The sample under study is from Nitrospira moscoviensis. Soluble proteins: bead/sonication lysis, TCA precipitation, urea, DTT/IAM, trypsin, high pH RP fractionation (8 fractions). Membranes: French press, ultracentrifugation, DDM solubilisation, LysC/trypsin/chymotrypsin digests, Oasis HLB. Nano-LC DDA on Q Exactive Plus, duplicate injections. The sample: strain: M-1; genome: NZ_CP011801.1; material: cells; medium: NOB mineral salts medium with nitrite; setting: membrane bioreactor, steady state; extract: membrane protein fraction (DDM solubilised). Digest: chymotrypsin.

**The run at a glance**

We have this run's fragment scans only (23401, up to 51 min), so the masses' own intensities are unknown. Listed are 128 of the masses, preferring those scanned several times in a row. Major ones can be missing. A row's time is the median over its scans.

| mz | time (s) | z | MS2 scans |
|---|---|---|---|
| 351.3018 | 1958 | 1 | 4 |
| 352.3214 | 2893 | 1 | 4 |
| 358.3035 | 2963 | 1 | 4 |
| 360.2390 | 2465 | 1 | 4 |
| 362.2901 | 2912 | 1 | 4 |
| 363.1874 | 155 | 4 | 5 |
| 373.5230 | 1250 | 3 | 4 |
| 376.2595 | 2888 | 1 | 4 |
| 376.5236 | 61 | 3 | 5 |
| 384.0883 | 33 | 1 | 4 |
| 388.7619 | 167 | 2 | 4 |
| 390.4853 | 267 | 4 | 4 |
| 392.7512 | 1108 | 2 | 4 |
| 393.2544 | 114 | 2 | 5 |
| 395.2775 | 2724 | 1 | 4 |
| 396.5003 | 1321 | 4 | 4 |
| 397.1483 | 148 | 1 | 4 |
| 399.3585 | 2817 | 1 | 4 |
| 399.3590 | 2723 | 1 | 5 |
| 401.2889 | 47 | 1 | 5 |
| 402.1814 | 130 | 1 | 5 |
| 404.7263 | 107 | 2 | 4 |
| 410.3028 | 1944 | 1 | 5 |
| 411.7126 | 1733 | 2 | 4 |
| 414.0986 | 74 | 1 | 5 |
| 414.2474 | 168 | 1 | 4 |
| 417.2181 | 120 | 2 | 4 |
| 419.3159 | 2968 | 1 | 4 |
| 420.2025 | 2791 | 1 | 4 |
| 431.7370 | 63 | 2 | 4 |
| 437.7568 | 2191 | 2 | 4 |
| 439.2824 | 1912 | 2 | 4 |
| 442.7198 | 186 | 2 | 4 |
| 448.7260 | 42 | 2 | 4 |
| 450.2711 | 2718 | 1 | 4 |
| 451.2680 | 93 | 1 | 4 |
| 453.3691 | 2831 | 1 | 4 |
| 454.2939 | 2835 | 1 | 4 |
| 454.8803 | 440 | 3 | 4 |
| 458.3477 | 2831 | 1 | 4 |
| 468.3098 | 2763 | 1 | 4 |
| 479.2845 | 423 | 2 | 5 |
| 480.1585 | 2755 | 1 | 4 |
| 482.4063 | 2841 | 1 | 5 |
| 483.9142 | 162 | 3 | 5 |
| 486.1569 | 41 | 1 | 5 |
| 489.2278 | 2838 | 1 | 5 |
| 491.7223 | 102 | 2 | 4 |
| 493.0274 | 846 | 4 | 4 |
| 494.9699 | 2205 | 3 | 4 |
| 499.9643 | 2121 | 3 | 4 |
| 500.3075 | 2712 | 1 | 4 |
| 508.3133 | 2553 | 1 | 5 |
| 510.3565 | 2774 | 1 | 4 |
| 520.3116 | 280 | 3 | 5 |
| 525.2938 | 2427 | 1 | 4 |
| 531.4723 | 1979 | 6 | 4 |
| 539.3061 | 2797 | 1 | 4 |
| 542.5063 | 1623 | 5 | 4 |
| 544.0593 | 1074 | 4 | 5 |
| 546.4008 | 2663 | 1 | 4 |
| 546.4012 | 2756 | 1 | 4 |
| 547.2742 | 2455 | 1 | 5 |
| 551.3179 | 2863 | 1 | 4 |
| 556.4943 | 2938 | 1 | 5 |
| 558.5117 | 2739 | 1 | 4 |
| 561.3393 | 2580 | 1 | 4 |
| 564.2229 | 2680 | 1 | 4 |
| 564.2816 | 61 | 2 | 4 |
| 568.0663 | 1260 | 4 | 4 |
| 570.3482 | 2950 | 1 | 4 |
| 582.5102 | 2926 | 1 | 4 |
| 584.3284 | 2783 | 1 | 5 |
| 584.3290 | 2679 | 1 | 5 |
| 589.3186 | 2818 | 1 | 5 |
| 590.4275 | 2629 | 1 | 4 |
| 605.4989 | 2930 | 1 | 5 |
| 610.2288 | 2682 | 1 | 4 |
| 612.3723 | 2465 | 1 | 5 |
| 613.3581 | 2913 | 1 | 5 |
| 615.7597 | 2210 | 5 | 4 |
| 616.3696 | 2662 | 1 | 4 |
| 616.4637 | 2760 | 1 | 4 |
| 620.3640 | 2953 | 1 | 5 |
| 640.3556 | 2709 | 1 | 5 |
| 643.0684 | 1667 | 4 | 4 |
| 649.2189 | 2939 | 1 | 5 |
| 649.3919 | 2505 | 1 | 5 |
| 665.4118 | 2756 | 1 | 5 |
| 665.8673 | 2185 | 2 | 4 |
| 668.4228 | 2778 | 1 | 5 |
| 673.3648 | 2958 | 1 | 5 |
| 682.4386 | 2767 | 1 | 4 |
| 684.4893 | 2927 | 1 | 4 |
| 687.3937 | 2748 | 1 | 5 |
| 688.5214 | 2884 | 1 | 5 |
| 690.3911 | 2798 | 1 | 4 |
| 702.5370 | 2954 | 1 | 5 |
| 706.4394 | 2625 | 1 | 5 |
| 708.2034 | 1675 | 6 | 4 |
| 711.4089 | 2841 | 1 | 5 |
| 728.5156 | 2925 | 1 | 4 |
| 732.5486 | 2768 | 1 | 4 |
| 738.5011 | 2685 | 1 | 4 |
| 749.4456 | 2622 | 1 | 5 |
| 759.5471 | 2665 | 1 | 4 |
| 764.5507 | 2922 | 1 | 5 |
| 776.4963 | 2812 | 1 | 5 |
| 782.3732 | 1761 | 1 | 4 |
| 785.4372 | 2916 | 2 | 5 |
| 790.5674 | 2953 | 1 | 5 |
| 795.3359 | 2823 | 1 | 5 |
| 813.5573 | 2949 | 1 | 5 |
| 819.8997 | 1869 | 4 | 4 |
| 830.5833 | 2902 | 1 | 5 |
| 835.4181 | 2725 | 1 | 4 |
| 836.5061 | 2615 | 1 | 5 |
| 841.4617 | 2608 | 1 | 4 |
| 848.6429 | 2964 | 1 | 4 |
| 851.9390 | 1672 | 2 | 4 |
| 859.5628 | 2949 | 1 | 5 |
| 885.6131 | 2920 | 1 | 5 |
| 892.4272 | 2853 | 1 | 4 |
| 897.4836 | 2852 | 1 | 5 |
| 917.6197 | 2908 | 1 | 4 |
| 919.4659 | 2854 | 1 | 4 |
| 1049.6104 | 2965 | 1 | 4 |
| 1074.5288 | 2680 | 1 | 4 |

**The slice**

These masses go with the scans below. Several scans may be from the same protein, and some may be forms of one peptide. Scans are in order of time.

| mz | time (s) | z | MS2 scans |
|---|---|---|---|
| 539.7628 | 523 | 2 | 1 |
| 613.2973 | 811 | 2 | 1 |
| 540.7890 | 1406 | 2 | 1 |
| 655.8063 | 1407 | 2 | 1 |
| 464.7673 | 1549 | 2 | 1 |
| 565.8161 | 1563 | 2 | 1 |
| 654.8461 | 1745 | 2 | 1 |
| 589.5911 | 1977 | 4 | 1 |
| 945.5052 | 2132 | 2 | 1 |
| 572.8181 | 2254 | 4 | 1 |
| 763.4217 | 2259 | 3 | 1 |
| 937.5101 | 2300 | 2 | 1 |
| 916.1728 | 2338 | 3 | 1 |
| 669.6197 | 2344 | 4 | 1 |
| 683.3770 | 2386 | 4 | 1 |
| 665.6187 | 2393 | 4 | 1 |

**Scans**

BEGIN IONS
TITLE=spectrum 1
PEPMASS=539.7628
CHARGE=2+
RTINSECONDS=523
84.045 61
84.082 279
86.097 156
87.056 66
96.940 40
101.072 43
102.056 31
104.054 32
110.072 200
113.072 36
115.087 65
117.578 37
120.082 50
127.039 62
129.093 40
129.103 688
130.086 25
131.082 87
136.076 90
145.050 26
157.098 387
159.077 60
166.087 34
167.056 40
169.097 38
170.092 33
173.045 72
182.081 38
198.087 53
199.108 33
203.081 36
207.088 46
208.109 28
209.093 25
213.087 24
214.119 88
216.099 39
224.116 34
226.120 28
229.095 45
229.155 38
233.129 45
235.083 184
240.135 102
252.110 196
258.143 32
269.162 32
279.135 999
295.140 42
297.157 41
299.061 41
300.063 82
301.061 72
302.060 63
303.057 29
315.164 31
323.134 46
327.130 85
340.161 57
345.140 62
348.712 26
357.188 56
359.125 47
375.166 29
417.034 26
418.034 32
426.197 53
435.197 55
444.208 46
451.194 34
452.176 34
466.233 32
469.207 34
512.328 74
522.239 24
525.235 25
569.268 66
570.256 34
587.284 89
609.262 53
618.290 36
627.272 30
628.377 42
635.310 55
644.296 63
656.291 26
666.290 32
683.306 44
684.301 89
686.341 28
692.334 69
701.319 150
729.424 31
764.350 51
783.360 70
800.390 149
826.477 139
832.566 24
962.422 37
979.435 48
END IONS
Fragment ions: 182.08 -> y1, 279.14 -> y2, 635.31 -> y5, 764.35 -> y6, 979.44 -> y9, 157.10 -> b2, 214.12 -> b3, 315.16 -> b4, 444.21 -> b5, 686.34 -> b7, 800.39 -> b8, 375.17 -> y3-H2O, 618.29 -> y5-NH3, 962.42 -> y9-NH3, 297.16 -> b4-H2O, 426.20 -> b5-H2O, 783.36 -> b8-NH3, 129.10 -> a2, 198.09 -> GGT-H2O internal, 216.10 -> GGT internal, 345.14 -> GGTE internal, 357.19 -> KNN internal, 84.05 -> immonium E-H2O, 84.08 -> immonium K-NH3, 87.06 -> immonium N, 102.06 -> immonium E, 136.08 -> immonium Y
ID: VGGTEKNNPY - 0.99
From: Uncharacterized protein (NITMOv2_4476, A0A0K2GIT2)

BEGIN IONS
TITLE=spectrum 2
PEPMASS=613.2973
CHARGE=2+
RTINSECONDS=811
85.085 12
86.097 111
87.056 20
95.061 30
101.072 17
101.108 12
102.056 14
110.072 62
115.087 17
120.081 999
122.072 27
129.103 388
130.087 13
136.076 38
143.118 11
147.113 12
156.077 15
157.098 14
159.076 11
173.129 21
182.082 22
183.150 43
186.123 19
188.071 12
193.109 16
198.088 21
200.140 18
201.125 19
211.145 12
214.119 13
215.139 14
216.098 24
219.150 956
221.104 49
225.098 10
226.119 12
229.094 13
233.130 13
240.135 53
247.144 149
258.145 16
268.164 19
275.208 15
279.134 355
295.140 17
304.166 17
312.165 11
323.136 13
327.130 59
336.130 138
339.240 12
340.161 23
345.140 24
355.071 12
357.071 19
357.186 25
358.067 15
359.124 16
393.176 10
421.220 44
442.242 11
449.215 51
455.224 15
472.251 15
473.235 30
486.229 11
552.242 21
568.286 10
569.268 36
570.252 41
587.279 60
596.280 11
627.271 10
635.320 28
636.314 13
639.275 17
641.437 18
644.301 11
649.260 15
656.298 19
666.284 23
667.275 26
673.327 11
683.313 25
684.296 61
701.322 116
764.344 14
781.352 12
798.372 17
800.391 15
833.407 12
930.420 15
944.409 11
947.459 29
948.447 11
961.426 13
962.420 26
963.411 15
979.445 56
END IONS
Relative to scan 1, the neutral mass is about 147.07 Da heavier. The peaks in common include scan 1's y1, y2, y5, y6 and y9. Shifted by that mass: scan 1's b2 to 304.17 (b3 here), b7 to 833.41 (b8 here), b8 to 947.46 (b9 here).
Fragment ions: 182.08 -> y1, 279.13 -> y2, 393.18 -> y3, 635.32 -> y5, 764.34 -> y6, 979.45 -> y9, 247.14 -> b2, 304.17 -> b3, 833.41 -> b8, 947.46 -> b9, 961.43 -> y9-H2O, 962.42 -> y9-NH3, 930.42 -> b9-NH3, 219.15 -> a2, 129.10 -> VG-CO internal, 157.10 -> VG internal, 159.08 -> GT internal, 198.09 -> GGT-H2O internal, 214.12 -> VGG internal, 216.10 -> GGT internal, 229.09 -> NN internal, 240.14 -> EK-H2O internal, 258.15 -> EK internal, 345.14 -> GGTE internal, 357.19 -> KNN internal, 473.24 -> TEKN internal, 486.23 -> EKNN internal, 87.06 -> immonium N, 101.11 -> immonium K, 102.06 -> immonium E, 120.08 -> immonium F, 136.08 -> immonium Y
ID: FVGGTEKNNPY - 0.99
From: Uncharacterized protein (NITMOv2_4476, A0A0K2GIT2)

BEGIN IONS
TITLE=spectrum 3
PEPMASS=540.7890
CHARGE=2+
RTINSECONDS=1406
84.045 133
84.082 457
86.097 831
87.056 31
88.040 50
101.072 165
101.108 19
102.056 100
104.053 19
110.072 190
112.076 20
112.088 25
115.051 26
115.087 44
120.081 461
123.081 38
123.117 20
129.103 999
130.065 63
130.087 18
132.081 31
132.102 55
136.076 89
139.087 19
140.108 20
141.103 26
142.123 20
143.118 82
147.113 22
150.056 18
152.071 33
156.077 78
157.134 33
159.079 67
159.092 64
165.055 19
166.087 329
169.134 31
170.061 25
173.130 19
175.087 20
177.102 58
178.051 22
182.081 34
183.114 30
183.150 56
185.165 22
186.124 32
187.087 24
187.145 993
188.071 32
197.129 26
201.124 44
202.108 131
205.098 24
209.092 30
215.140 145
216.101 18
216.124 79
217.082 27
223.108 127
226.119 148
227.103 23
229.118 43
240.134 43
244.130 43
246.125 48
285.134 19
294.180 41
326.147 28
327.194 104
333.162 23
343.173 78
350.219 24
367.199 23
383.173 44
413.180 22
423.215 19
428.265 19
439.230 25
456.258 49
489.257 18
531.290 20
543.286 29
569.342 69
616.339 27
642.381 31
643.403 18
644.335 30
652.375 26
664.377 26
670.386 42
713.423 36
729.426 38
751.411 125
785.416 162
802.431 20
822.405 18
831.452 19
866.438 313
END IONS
Fragment ions: 166.09 -> y1, 223.11 -> y2, 751.41 -> y7, 866.44 -> y8, 215.14 -> b2, 543.29 -> b5, 644.34 -> b6, 205.10 -> y2-H2O, 197.13 -> b2-H2O, 187.15 -> a2, 616.34 -> a6, 428.27 -> GRTI internal, 86.10 -> immonium L/I, 88.04 -> immonium D, 112.09 -> immonium R-NH3, 120.08 -> immonium F
ID: TLDGRTITGF - 0.99
From: Uncharacterized protein (NITMOv2_4476, A0A0K2GIT2)

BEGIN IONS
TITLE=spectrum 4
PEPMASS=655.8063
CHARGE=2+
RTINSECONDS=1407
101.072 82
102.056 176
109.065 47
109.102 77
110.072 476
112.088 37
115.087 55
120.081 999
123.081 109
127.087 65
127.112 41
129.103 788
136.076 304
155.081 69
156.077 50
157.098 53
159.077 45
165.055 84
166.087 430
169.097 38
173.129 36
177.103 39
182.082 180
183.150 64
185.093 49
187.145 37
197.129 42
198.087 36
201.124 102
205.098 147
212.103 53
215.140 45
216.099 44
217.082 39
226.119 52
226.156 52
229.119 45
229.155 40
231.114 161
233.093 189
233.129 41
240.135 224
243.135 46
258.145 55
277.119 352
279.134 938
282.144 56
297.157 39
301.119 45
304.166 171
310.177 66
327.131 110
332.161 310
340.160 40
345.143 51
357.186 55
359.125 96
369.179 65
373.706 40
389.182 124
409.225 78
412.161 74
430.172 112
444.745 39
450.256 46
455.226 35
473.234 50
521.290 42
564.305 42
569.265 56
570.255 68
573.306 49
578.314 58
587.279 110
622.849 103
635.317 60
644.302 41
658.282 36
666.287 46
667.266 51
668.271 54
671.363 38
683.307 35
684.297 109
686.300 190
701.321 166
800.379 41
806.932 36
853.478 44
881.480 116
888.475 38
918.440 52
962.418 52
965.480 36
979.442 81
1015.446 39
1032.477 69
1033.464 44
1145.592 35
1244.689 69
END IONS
Against scan 2, the neutral mass is about 85.02 Da heavier. Recurring here: that scan's y1, y2, y5 and y9. Moved by the same mass: that scan's b2 to 332.16 (b3 here), b3 to 389.18 (b4 here), b8 to 918.44 (b9 here), b9 to 1032.48 (b10 here).
Fragment ions: 182.08 -> y1, 279.13 -> y2, 635.32 -> y5, 979.44 -> y9, 233.09 -> b2, 332.16 -> b3, 389.18 -> b4, 918.44 -> b9, 1032.48 -> b10, 962.42 -> y9-NH3, 658.28 -> b7-H2O, 1015.45 -> b10-NH3, 205.10 -> a2, 304.17 -> a3, 198.09 -> GGT-H2O internal, 216.10 -> GGT internal, 345.14 -> GGTE internal, 357.19 -> KNN internal, 473.23 -> TEKN internal, 102.06 -> immonium E, 120.08 -> immonium F, 136.08 -> immonium Y
ID: [Formyl]-GFVGGTEKNNPY - 0.90
From: Uncharacterized protein (NITMOv2_4476, A0A0K2GIT2)

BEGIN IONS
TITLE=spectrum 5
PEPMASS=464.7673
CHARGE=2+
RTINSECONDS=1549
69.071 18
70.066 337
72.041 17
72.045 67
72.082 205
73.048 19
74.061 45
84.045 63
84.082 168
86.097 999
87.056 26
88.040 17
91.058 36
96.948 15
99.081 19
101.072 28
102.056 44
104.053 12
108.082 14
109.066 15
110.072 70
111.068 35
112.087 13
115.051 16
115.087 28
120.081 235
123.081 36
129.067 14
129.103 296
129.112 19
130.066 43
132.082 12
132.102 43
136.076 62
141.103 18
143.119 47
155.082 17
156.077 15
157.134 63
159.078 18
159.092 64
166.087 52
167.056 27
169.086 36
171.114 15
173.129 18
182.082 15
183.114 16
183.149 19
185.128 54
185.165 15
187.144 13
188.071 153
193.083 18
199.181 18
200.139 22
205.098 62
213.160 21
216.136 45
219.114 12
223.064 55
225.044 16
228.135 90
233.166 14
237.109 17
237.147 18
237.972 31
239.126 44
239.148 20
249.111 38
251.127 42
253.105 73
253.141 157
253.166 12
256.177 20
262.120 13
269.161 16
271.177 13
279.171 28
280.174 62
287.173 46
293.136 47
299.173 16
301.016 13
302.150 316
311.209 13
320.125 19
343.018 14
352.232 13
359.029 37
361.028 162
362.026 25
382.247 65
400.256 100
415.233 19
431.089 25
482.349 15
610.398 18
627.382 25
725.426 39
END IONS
Fragment ions: 205.10 -> y1, 302.15 -> y2, 415.23 -> y3, 115.05 -> b2, 228.14 -> b3, 299.17 -> b4, 627.38 -> b7, 87.06 -> a2, 200.14 -> a3, 271.18 -> a4, 269.16 -> ASK-H2O internal, 287.17 -> ASK internal, 400.26 -> LASK internal, 70.07 -> immonium P, 84.08 -> immonium K-NH3, 86.10 -> immonium L/I, 159.09 -> immonium W
ID: GGLASKIPW - 0.70
From: NADH-quinone oxidoreductase, membrane subunit L (nuoL, A0A0K2G6W3), if the peptide is right

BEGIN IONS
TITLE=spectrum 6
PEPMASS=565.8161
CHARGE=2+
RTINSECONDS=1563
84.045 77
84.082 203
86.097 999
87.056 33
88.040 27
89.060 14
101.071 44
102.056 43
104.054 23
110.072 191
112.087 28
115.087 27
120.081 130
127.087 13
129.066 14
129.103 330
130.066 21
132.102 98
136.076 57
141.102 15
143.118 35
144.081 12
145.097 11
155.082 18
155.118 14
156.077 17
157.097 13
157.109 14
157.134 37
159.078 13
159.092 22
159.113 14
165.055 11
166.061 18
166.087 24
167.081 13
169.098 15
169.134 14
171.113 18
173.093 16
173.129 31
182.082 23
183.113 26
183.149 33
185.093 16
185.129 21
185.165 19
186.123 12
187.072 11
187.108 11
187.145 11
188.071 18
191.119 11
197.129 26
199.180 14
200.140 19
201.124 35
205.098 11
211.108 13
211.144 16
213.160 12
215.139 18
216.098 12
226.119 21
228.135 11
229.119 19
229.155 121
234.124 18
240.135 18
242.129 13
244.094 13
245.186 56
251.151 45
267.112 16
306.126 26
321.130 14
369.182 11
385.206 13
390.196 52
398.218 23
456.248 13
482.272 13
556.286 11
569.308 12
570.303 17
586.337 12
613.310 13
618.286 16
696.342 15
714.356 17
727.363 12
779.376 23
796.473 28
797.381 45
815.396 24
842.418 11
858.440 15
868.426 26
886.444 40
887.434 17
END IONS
Fragment ions: 132.10 -> y1, 245.19 -> y2, 251.15 -> b2, 398.22 -> b3, 556.29 -> b5, 613.31 -> b6, 714.36 -> b7, 815.40 -> b8, 886.44 -> b9, 696.34 -> b7-H2O, 868.43 -> b9-H2O, 145.10 -> TA-CO internal, 155.08 -> TA-H2O internal, 157.13 -> AI-CO internal, 159.08 -> GT internal, 173.09 -> TA internal, 185.13 -> AI internal, 205.10 -> FG internal, 216.10 -> GTG internal, 86.10 -> immonium L/I, 110.07 -> immonium H, 120.08 -> immonium F
ID: IHFGTGTTAIL - 0.99
From: Uroporphyrinogen decarboxylase (hemE, A0A0K2G989)

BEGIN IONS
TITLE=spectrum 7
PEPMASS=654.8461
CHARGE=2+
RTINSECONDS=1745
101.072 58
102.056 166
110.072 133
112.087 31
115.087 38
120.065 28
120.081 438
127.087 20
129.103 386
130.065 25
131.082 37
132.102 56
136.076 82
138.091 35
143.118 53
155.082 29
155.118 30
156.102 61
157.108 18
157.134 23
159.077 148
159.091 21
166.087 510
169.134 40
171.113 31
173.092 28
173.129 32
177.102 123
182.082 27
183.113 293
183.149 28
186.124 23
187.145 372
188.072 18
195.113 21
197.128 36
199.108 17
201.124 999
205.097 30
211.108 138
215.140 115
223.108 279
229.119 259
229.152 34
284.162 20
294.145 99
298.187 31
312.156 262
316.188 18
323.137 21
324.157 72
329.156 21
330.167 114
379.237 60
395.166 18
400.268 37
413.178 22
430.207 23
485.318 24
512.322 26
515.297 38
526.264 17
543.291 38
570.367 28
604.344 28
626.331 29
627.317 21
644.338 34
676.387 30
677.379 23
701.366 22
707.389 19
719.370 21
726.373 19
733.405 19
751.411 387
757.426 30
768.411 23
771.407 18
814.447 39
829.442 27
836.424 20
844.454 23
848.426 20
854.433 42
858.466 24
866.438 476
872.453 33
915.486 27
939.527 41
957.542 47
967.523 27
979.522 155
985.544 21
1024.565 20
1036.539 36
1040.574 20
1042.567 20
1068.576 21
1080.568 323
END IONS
Against scan 3, the neutral mass is about 228.11 Da heavier. Recurring here: scan 3's y1, y2, y7 and y8. Shifted by that mass: that scan's b5 to 771.41 (b7 here), b6 to 872.45 (b8 here).
Fragment ions: 166.09 -> y1, 223.11 -> y2, 324.16 -> y3, 751.41 -> y7, 866.44 -> y8, 979.52 -> y9, 1080.57 -> y10, 229.12 -> b2, 330.17 -> b3, 771.41 -> b7, 872.45 -> b8, 205.10 -> y2-H2O, 733.41 -> y7-H2O, 848.43 -> y8-H2O, 211.11 -> b2-H2O, 312.16 -> b3-H2O, 854.43 -> b8-H2O, 967.52 -> b9-H2O, 1068.58 -> b10-H2O, 102.06 -> a1, 201.12 -> a2, 844.45 -> a8, 131.08 -> TG-CO internal, 159.08 -> TG internal, 187.15 -> TL-CO internal, 197.13 -> TL-H2O internal, 215.14 -> TL internal, 316.19 -> TIT internal, 329.16 -> DGR internal, 430.21 -> DGRT internal, 112.09 -> immonium R-NH3, 120.08 -> immonium F
ID: EVTLDGRTITGF - 0.99
From: Uncharacterized protein (NITMOv2_4476, A0A0K2GIT2)

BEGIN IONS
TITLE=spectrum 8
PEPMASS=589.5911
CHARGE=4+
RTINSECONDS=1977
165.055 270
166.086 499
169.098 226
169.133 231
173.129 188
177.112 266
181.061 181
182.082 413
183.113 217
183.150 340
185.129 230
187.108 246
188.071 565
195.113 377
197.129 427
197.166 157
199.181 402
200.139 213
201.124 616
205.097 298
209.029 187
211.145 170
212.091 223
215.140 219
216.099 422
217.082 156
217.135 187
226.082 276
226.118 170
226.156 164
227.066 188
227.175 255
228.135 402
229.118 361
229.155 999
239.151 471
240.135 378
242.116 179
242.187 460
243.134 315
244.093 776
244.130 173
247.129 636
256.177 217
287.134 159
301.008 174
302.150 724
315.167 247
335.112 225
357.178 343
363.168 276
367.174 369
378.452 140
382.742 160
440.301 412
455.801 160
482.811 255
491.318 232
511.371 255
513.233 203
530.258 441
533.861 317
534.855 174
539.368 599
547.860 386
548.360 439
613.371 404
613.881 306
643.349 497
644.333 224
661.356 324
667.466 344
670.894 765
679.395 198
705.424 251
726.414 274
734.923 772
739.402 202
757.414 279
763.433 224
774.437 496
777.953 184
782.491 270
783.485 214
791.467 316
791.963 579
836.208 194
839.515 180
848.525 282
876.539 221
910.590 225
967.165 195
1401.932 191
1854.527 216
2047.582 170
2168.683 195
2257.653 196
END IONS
Fragment ions: 247.13 -> y2, 661.36 -> y6, 774.44 -> y7, 256.18 -> b2, 440.30 -> b4, 539.37 -> b5, 667.47 -> b6, 782.49 -> b7, 910.59 -> b8, 455.80 -> b8^2+, 491.32 -> b9^2+, 547.86 -> b10^2+, 670.89 -> b12^2+, 734.92 -> b13^2+, 791.47 -> b14^2+, 229.12 -> y2-H2O, 357.18 -> y3-H2O, 643.35 -> y6-H2O, 644.33 -> y6-NH3, 757.41 -> y7-NH3, 239.15 -> b2-NH3, 382.74 -> b7-H2O^2+, 726.41 -> b13-NH3^2+, 511.37 -> a5, 315.17 -> DKA internal, 548.36 -> b10^2+ iso1, 791.96 -> b14^2+ iso1
ID: VRLAVKDKALMDQIIKASQDL - 0.99
From: Uncharacterized protein (NITMOv2_4476, A0A0K2GIT2)

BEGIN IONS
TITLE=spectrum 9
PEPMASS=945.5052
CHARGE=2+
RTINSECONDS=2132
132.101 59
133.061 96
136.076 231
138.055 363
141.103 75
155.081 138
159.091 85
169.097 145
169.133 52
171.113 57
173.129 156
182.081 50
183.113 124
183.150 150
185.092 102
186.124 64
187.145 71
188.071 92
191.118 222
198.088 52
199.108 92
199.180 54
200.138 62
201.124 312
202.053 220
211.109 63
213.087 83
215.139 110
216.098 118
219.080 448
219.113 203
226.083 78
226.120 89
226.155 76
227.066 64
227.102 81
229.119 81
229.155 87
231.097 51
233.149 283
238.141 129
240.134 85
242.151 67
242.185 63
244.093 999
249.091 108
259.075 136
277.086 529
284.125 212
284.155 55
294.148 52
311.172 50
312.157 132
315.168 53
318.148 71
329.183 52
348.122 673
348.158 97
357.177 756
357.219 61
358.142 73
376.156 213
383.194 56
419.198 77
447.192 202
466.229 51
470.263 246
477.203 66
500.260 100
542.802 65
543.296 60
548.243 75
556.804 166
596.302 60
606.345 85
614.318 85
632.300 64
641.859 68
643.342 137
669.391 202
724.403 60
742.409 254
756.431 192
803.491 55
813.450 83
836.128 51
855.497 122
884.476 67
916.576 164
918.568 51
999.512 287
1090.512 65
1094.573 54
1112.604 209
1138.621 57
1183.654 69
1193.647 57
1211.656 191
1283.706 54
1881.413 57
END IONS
Fragment ions: 132.10 -> y1, 233.15 -> y2, 244.09 -> b2, 357.18 -> b3, 470.26 -> b4, 669.39 -> b6, 756.43 -> b7, 884.48 -> b8, 999.51 -> b9, 500.26 -> b9^2+, 1112.60 -> b10, 556.80 -> b10^2+, 1211.66 -> b11, 606.35 -> b11^2+, 641.86 -> b12^2+, 215.14 -> y2-H2O, 226.08 -> b2-H2O, 227.07 -> b2-NH3, 1094.57 -> b10-H2O, 1193.65 -> b11-H2O, 216.10 -> a2, 329.18 -> a3, 318.15 -> VAM[Oxidation] internal, 348.12 -> AM[Oxidation]E internal, 358.14 -> M[Oxidation]EV-H2O internal, 376.16 -> M[Oxidation]EV internal, 447.19 -> VAM[Oxidation]E internal, 477.20 -> M[Oxidation]EVT internal
ID: DQIIKASQDLVAM[Oxidation]EVTL - 0.99
From: Uncharacterized protein (NITMOv2_4476, A0A0K2GIT2)

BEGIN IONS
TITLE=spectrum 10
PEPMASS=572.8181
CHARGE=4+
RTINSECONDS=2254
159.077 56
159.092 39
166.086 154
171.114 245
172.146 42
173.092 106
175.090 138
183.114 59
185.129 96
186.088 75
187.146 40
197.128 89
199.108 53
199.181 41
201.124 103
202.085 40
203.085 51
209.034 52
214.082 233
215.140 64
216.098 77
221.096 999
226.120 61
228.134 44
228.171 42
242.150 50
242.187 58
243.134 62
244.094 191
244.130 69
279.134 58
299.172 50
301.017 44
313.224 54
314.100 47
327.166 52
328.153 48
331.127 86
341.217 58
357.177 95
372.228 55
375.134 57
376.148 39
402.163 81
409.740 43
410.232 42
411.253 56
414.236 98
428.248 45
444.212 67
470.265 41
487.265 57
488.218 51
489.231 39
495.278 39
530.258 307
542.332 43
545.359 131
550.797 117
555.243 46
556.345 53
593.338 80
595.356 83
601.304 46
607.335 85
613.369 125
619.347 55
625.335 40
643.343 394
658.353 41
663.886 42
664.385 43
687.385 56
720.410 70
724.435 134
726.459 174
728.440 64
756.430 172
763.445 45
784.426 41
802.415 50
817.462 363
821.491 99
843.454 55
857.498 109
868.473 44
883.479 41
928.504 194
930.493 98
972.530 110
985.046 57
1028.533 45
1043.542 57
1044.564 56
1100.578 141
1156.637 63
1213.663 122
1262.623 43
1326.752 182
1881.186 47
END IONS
Fragment ions: 221.10 -> y2, 171.11 -> b2, 414.24 -> b4, 542.33 -> b5, 613.37 -> b6, 726.46 -> b7, 857.50 -> b8, 972.53 -> b9, 1100.58 -> b10, 550.80 -> b10^2+, 1213.66 -> b11, 607.34 -> b11^2+, 1326.75 -> b12, 663.89 -> b12^2+, 763.45 -> b14^2+, 928.50 -> b17^2+, 619.35 -> b17^3+, 985.05 -> b18^2+, 203.09 -> y2-H2O, 199.11 -> b4-NH3^2+, 595.36 -> b6-H2O, 313.22 -> KAL internal, 331.13 -> SQD internal, 357.18 -> DQI internal, 372.23 -> KDK internal, 375.13 -> MDQ internal, 402.16 -> ASQD internal, 444.21 -> SQDL internal, 470.27 -> DQII internal, 488.22 -> LMDQ internal, 664.39 -> b12^2+ iso1
ID: AVKDKALMDQIIKASQDLVAM - 0.99
From: Uncharacterized protein (NITMOv2_4476, A0A0K2GIT2)

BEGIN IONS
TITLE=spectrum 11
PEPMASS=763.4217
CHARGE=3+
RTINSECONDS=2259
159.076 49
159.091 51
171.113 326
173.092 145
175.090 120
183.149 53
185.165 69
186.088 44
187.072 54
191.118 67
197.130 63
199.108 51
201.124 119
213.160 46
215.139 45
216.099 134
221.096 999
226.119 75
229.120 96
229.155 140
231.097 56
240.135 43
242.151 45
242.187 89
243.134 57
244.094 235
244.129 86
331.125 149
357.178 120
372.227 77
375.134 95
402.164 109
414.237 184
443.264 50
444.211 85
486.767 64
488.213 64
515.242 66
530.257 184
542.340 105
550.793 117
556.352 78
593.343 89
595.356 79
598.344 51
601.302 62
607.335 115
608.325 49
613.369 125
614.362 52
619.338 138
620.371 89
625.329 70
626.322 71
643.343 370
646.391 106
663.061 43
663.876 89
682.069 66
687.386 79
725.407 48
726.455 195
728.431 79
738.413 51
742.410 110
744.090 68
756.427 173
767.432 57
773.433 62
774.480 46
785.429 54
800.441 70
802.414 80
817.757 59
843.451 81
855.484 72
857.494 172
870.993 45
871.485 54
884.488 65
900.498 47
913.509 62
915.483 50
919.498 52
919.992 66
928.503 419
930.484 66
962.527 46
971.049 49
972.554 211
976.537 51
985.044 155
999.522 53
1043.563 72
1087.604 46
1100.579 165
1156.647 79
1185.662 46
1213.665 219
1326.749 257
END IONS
The same neutral mass as scan 10, at another charge and at about the same time. Shared peaks include that scan's b10^2+, b11, b11^2+, b12, b12^2+, b17^2+, b18^2+ and y2.
Fragment ions: 221.10 -> y2, 171.11 -> b2, 414.24 -> b4, 613.37 -> b6, 726.46 -> b7, 857.49 -> b8, 486.77 -> b9^2+, 1100.58 -> b10, 550.79 -> b10^2+, 1213.67 -> b11, 607.34 -> b11^2+, 1326.75 -> b12, 663.88 -> b12^2+, 870.99 -> b16^2+, 928.50 -> b17^2+, 985.04 -> b18^2+, 199.11 -> b4-NH3^2+, 595.36 -> b6-H2O, 919.50 -> b17-H2O^2+, 919.99 -> b17-NH3^2+, 976.54 -> b18-NH3^2+, 1185.66 -> a11, 159.08 -> AS internal, 185.17 -> LV-CO internal, 201.12 -> DL-CO internal, 213.16 -> LV internal, 216.10 -> SQ internal, 229.12 -> DL internal, 242.15 -> QI internal, 242.19 -> IK internal, 244.09 -> DQ internal, 244.13 -> KD internal, 331.13 -> SQD internal, 357.18 -> DQI internal, 372.23 -> KDK internal, 375.13 -> MDQ internal, 402.16 -> ASQD internal, 443.26 -> KDKA internal, 444.21 -> SQDL internal
ID: AVKDKALMDQIIKASQDLVAM - 0.99
From: Uncharacterized protein (NITMOv2_4476, A0A0K2GIT2)

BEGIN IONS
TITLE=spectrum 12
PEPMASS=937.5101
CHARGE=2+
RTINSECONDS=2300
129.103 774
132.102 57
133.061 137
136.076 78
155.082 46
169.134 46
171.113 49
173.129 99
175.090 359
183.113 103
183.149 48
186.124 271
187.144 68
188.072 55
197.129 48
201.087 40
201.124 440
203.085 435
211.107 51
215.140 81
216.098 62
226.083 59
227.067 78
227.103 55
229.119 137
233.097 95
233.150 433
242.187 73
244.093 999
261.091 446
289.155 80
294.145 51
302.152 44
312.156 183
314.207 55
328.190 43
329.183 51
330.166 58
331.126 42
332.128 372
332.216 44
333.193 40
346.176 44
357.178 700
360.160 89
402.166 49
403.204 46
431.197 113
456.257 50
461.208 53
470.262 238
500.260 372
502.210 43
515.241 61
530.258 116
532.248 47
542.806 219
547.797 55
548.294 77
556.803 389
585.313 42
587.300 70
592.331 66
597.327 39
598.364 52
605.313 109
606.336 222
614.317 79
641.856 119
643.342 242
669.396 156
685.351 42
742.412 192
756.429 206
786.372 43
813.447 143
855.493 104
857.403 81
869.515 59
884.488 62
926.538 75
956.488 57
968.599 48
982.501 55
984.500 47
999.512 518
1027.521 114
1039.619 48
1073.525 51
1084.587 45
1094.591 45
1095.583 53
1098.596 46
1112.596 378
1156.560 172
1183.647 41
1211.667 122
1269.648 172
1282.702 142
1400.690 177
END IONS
Relative to scan 9, this peptide measures about 15.99 Da lighter. The peaks in common include that scan's b9^2+, b10, b10^2+, b11, b11^2+, b12^2+, y1 and y2.
Fragment ions: 132.10 -> y1, 233.15 -> y2, 332.22 -> y3, 244.09 -> b2, 357.18 -> b3, 470.26 -> b4, 669.40 -> b6, 756.43 -> b7, 884.49 -> b8, 999.51 -> b9, 500.26 -> b9^2+, 1112.60 -> b10, 556.80 -> b10^2+, 1211.67 -> b11, 606.34 -> b11^2+, 1282.70 -> b12, 641.86 -> b12^2+, 215.14 -> y2-H2O, 314.21 -> y3-H2O, 226.08 -> b2-H2O, 227.07 -> b2-NH3, 1094.59 -> b10-H2O, 547.80 -> b10-H2O^2+, 548.29 -> b10-NH3^2+, 597.33 -> b11-H2O^2+, 216.10 -> a2, 329.18 -> a3, 171.11 -> VA internal, 173.13 -> VT-CO internal, 175.09 -> AM-CO internal, 183.11 -> VT-H2O internal, 201.12 -> VT internal, 203.09 -> AM internal, 229.12 -> DL internal, 233.10 -> ME-CO internal, 242.19 -> IK internal, 261.09 -> ME internal, 302.15 -> VAM internal, 312.16 -> EVT-H2O internal, 328.19 -> DLV internal, 330.17 -> EVT internal, 331.13 -> SQD internal, 332.13 -> AME internal, 360.16 -> MEV internal, 402.17 -> ASQD internal, 431.20 -> VAME internal, 461.21 -> MEVT internal
ID: DQIIKASQDLVAMEVTL - 0.90
From: Uncharacterized protein (NITMOv2_4476, A0A0K2GIT2)

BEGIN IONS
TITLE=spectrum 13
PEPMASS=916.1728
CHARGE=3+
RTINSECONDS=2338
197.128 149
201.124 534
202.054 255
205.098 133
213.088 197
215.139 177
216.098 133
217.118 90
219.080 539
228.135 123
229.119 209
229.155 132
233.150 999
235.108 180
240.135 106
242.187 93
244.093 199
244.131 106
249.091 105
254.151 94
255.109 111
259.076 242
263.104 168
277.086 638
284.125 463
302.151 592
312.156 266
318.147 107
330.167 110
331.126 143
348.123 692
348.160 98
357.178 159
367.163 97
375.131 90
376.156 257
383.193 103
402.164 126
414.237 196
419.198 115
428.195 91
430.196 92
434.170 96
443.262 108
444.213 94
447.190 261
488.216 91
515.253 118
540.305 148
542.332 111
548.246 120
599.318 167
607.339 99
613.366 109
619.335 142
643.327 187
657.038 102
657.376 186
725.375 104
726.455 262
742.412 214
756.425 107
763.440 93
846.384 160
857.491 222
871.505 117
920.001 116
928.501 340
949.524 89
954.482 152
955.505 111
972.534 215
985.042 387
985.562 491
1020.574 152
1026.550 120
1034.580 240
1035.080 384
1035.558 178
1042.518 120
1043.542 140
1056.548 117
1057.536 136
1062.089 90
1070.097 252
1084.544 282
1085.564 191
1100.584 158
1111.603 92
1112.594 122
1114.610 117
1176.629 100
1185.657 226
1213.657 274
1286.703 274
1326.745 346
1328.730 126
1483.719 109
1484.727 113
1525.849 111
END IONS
Against scan 9, this peptide measures about 856.50 Da heavier. The peaks in common include that scan's y2. Shifted by that mass, divided by the ion's charge: that scan's b2 to 1100.58 (b10 here), b3 to 1213.66 (b11 here), b4 to 1326.75 (b12 here), b9^2+ to 928.50 (b17^2+ here), b10^2+ to 985.04 (b18^2+ here).
Fragment ions: 233.15 -> y2, 414.24 -> b4, 542.33 -> b5, 613.37 -> b6, 726.46 -> b7, 857.49 -> b8, 972.53 -> b9, 1100.58 -> b10, 1213.66 -> b11, 607.34 -> b11^2+, 1326.75 -> b12, 763.44 -> b14^2+, 928.50 -> b17^2+, 985.04 -> b18^2+, 1034.58 -> b19^2+, 1070.10 -> b20^2+, 215.14 -> y2-H2O, 955.51 -> b9-NH3, 920.00 -> b17-NH3^2+, 312.16 -> EVT-H2O internal, 318.15 -> VAM[Oxidation] internal, 330.17 -> EVT internal, 331.13 -> SQD internal, 348.12 -> AM[Oxidation]E internal, 357.18 -> DQI internal, 375.13 -> MDQ internal, 376.16 -> M[Oxidation]EV internal, 402.16 -> ASQD internal, 443.26 -> KDKA internal, 444.21 -> SQDL internal, 447.19 -> VAM[Oxidation]E internal, 488.22 -> LMDQ internal, 1035.08 -> b19^2+ iso1
ID: AVKDKALMDQIIKASQDLVAM[Oxidation]EVTL - 0.90
From: Uncharacterized protein (NITMOv2_4476, A0A0K2GIT2)

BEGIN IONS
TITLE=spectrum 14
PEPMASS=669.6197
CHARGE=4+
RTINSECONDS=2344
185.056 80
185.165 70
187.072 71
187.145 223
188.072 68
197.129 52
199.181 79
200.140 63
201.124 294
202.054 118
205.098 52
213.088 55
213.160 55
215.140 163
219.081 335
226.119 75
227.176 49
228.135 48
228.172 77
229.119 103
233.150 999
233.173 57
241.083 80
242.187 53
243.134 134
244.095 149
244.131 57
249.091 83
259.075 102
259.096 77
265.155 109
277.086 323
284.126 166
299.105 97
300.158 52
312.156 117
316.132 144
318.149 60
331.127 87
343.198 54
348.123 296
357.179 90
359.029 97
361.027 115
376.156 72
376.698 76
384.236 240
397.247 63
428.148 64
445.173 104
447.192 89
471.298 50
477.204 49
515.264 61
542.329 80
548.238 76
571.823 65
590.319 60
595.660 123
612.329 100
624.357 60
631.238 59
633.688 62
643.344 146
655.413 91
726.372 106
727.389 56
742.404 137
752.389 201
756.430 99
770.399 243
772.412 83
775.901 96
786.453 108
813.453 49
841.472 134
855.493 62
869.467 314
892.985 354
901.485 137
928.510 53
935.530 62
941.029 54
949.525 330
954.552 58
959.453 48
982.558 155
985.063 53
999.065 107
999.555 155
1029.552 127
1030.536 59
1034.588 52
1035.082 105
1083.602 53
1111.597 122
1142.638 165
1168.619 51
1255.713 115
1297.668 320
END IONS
Against scan 13, the neutral mass is about 71.05 Da lighter. Recurring here: that scan's y2. Moved by the same mass: scan 13's b4 to 343.20 (b3 here), b6 to 542.33 (b5 here), b7 to 655.41 (b6 here), b8 to 786.45 (b7 here), b9 to 901.49 (b8 here).
Fragment ions: 233.15 -> y2, 228.17 -> b2, 343.20 -> b3, 471.30 -> b4, 542.33 -> b5, 655.41 -> b6, 786.45 -> b7, 901.49 -> b8, 1029.55 -> b9, 515.26 -> b9^2+, 1142.64 -> b10, 571.82 -> b10^2+, 1255.71 -> b11, 892.99 -> b16^2+, 595.66 -> b16^3+, 949.53 -> b17^2+, 999.07 -> b18^2+, 1034.59 -> b19^2+, 215.14 -> y2-H2O, 941.03 -> b17-NH3^2+, 318.15 -> VAM[Oxidation] internal, 331.13 -> SQD internal, 348.12 -> AM[Oxidation]E internal, 357.18 -> DQI internal, 376.16 -> M[Oxidation]EV internal, 447.19 -> VAM[Oxidation]E internal, 477.20 -> M[Oxidation]EVT internal, 1035.08 -> b19^2+ iso1
ID: VKDKALMDQIIKASQDLVAM[Oxidation]EVTL - 0.90
From: Uncharacterized protein (NITMOv2_4476, A0A0K2GIT2)

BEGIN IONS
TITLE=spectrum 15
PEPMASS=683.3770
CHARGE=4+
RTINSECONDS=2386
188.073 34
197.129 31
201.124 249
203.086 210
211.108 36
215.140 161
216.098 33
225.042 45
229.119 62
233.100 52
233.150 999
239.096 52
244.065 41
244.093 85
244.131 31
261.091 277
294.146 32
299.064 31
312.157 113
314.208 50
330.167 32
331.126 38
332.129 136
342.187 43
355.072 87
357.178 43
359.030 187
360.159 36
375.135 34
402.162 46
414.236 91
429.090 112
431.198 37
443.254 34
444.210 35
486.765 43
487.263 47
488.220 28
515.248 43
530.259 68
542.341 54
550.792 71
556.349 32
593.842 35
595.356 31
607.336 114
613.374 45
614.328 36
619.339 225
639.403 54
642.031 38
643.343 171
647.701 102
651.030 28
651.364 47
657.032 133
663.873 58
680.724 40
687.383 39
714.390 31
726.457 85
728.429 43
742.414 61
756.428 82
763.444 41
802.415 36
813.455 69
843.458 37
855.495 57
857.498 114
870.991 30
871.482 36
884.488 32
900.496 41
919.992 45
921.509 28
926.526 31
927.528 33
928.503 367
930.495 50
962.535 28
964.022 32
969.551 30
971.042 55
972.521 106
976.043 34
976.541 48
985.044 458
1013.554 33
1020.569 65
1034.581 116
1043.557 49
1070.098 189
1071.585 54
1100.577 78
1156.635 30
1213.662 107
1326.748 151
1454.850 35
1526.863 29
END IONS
Relative to scan 13, this peptide measures about 16.02 Da lighter. Recurring here: that scan's b11^2+, b12, b14^2+, b17^2+, b18^2+, b19^2+, b20^2+ and y2.
Fragment ions: 233.15 -> y2, 414.24 -> b4, 613.37 -> b6, 726.46 -> b7, 857.50 -> b8, 972.52 -> b9, 486.77 -> b9^2+, 1100.58 -> b10, 550.79 -> b10^2+, 1213.66 -> b11, 607.34 -> b11^2+, 1326.75 -> b12, 663.87 -> b12^2+, 1454.85 -> b13, 763.44 -> b14^2+, 870.99 -> b16^2+, 928.50 -> b17^2+, 619.34 -> b17^3+, 985.04 -> b18^2+, 657.03 -> b18^3+, 1034.58 -> b19^2+, 1070.10 -> b20^2+, 215.14 -> y2-H2O, 314.21 -> y3-H2O, 443.25 -> y4-H2O, 871.48 -> y16-NH3^2+, 595.36 -> b6-H2O, 919.99 -> b17-NH3^2+, 976.04 -> b18-H2O^2+, 976.54 -> b18-NH3^2+, 201.12 -> VT internal, 203.09 -> AM internal, 216.10 -> SQ internal, 229.12 -> DL internal, 244.09 -> DQ internal, 244.13 -> KD internal, 261.09 -> ME internal, 312.16 -> EVT-H2O internal, 330.17 -> EVT internal, 331.13 -> SQD internal, 332.13 -> AME internal, 357.18 -> DQI internal, 360.16 -> LMD internal, 375.14 -> MDQ internal, 402.16 -> ASQD internal, 431.20 -> ALMD internal, 444.21 -> SQDL internal, 488.22 -> LMDQ internal, 487.26 -> b9^2+ iso1
ID: AVKDKALMDQIIKASQDLVAMEVTL - 0.99
From: Uncharacterized protein (NITMOv2_4476, A0A0K2GIT2)

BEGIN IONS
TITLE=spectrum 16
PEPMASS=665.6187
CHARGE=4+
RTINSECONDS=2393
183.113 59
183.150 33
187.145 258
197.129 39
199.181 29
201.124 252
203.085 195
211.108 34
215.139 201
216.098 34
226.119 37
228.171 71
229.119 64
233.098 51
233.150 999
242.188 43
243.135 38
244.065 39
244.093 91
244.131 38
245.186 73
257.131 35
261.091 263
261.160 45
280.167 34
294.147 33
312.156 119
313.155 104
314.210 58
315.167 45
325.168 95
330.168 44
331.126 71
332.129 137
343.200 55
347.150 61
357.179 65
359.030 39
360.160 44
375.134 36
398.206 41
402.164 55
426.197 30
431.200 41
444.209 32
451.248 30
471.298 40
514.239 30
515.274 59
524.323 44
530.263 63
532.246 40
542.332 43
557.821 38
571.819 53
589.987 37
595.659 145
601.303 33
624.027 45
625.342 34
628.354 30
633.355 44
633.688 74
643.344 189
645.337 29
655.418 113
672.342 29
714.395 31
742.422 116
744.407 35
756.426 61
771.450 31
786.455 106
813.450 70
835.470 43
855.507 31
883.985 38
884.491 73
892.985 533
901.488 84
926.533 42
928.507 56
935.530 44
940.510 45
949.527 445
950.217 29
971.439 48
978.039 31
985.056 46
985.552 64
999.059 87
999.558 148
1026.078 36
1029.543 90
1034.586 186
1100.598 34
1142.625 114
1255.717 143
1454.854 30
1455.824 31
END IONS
Relative to scan 14, the neutral mass is about 16.00 Da lighter. Recurring here: scan 14's b10^2+, b11, b16^2+, b16^3+, b17^2+, b18^2+, b19^2+ and y2.
Fragment ions: 233.15 -> y2, 228.17 -> b2, 343.20 -> b3, 471.30 -> b4, 542.33 -> b5, 655.42 -> b6, 786.46 -> b7, 901.49 -> b8, 451.25 -> b8^2+, 1029.54 -> b9, 515.27 -> b9^2+, 1142.63 -> b10, 571.82 -> b10^2+, 1255.72 -> b11, 628.35 -> b11^2+, 1454.85 -> b13, 771.45 -> b14^2+, 835.47 -> b15^2+, 892.99 -> b16^2+, 595.66 -> b16^3+, 949.53 -> b17^2+, 633.36 -> b17^3+, 999.06 -> b18^2+, 1034.59 -> b19^2+, 215.14 -> y2-H2O, 314.21 -> y3-H2O, 645.34 -> y6-H2O, 744.41 -> y7-H2O, 928.51 -> y17-H2O^2+, 524.32 -> b5-H2O, 883.99 -> b16-H2O^2+, 940.51 -> b17-H2O^2+, 1026.08 -> b19-NH3^2+, 183.11 -> VT-H2O internal, 201.12 -> VT internal, 203.09 -> AM internal, 216.10 -> SQ internal, 229.12 -> DL internal, 233.10 -> ME-CO internal, 242.19 -> IK internal, 244.09 -> DQ internal, 244.13 -> KD internal, 261.09 -> ME internal, 312.16 -> EVT-H2O internal, 315.17 -> DKA internal, 330.17 -> EVT internal, 331.13 -> SQD internal, 332.13 -> AME internal, 357.18 -> DQI internal, 360.16 -> LMD internal, 375.13 -> MDQ internal, 402.16 -> ASQD internal, 431.20 -> ALMD internal, 444.21 -> SQDL internal, 633.69 -> b17^3+ iso1, 884.49 -> b16-H2O^2+ iso1, 999.56 -> b18^2+ iso1
ID: VKDKALMDQIIKASQDLVAMEVTL - 0.99
From: Uncharacterized protein (NITMOv2_4476, A0A0K2GIT2)

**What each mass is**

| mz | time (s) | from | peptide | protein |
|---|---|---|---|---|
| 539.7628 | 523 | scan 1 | VGGTEKNNPY | Uncharacterized protein (A0A0K2GIT2) |
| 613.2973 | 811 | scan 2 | FVGGTEKNNPY | Uncharacterized protein (A0A0K2GIT2) |
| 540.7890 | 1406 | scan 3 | TLDGRTITGF | Uncharacterized protein (A0A0K2GIT2) |
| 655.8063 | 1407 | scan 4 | [Formyl]-GFVGGTEKNNPY | Uncharacterized protein (A0A0K2GIT2) |
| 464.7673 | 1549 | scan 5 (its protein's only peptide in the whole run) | GGLASKIPW (uncertain) | nuoL, if the peptide is right (rests on one peptide) |
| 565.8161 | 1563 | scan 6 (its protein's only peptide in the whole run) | IHFGTGTTAIL | hemE (rests on one peptide) |
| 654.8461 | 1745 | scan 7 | EVTLDGRTITGF | Uncharacterized protein (A0A0K2GIT2) |
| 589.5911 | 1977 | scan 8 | VRLAVKDKALMDQIIKASQDL | Uncharacterized protein (A0A0K2GIT2) |
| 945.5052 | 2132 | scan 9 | DQIIKASQDLVAM[Oxidation]EVTL | Uncharacterized protein (A0A0K2GIT2) |
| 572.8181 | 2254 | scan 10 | AVKDKALMDQIIKASQDLVAM | Uncharacterized protein (A0A0K2GIT2) |
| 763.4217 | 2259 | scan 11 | AVKDKALMDQIIKASQDLVAM | Uncharacterized protein (A0A0K2GIT2) |
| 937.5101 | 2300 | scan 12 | DQIIKASQDLVAMEVTL | Uncharacterized protein (A0A0K2GIT2) |
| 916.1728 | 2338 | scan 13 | AVKDKALMDQIIKASQDLVAM[Oxidation]EVTL | Uncharacterized protein (A0A0K2GIT2) |
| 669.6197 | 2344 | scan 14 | VKDKALMDQIIKASQDLVAM[Oxidation]EVTL | Uncharacterized protein (A0A0K2GIT2) |
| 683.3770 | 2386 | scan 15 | AVKDKALMDQIIKASQDLVAMEVTL | Uncharacterized protein (A0A0K2GIT2) |
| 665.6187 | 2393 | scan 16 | VKDKALMDQIIKASQDLVAMEVTL | Uncharacterized protein (A0A0K2GIT2) |

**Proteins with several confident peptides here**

- Scans 1, 2, 3, 4, 7, 8, 9, 10, 11, 12, 13, 14, 15 and 16: 10 peptides of Uncharacterized protein (NITMOv2_4476, A0A0K2GIT2). These scans cover residues 109-120 and 130-165 of its 169 residues.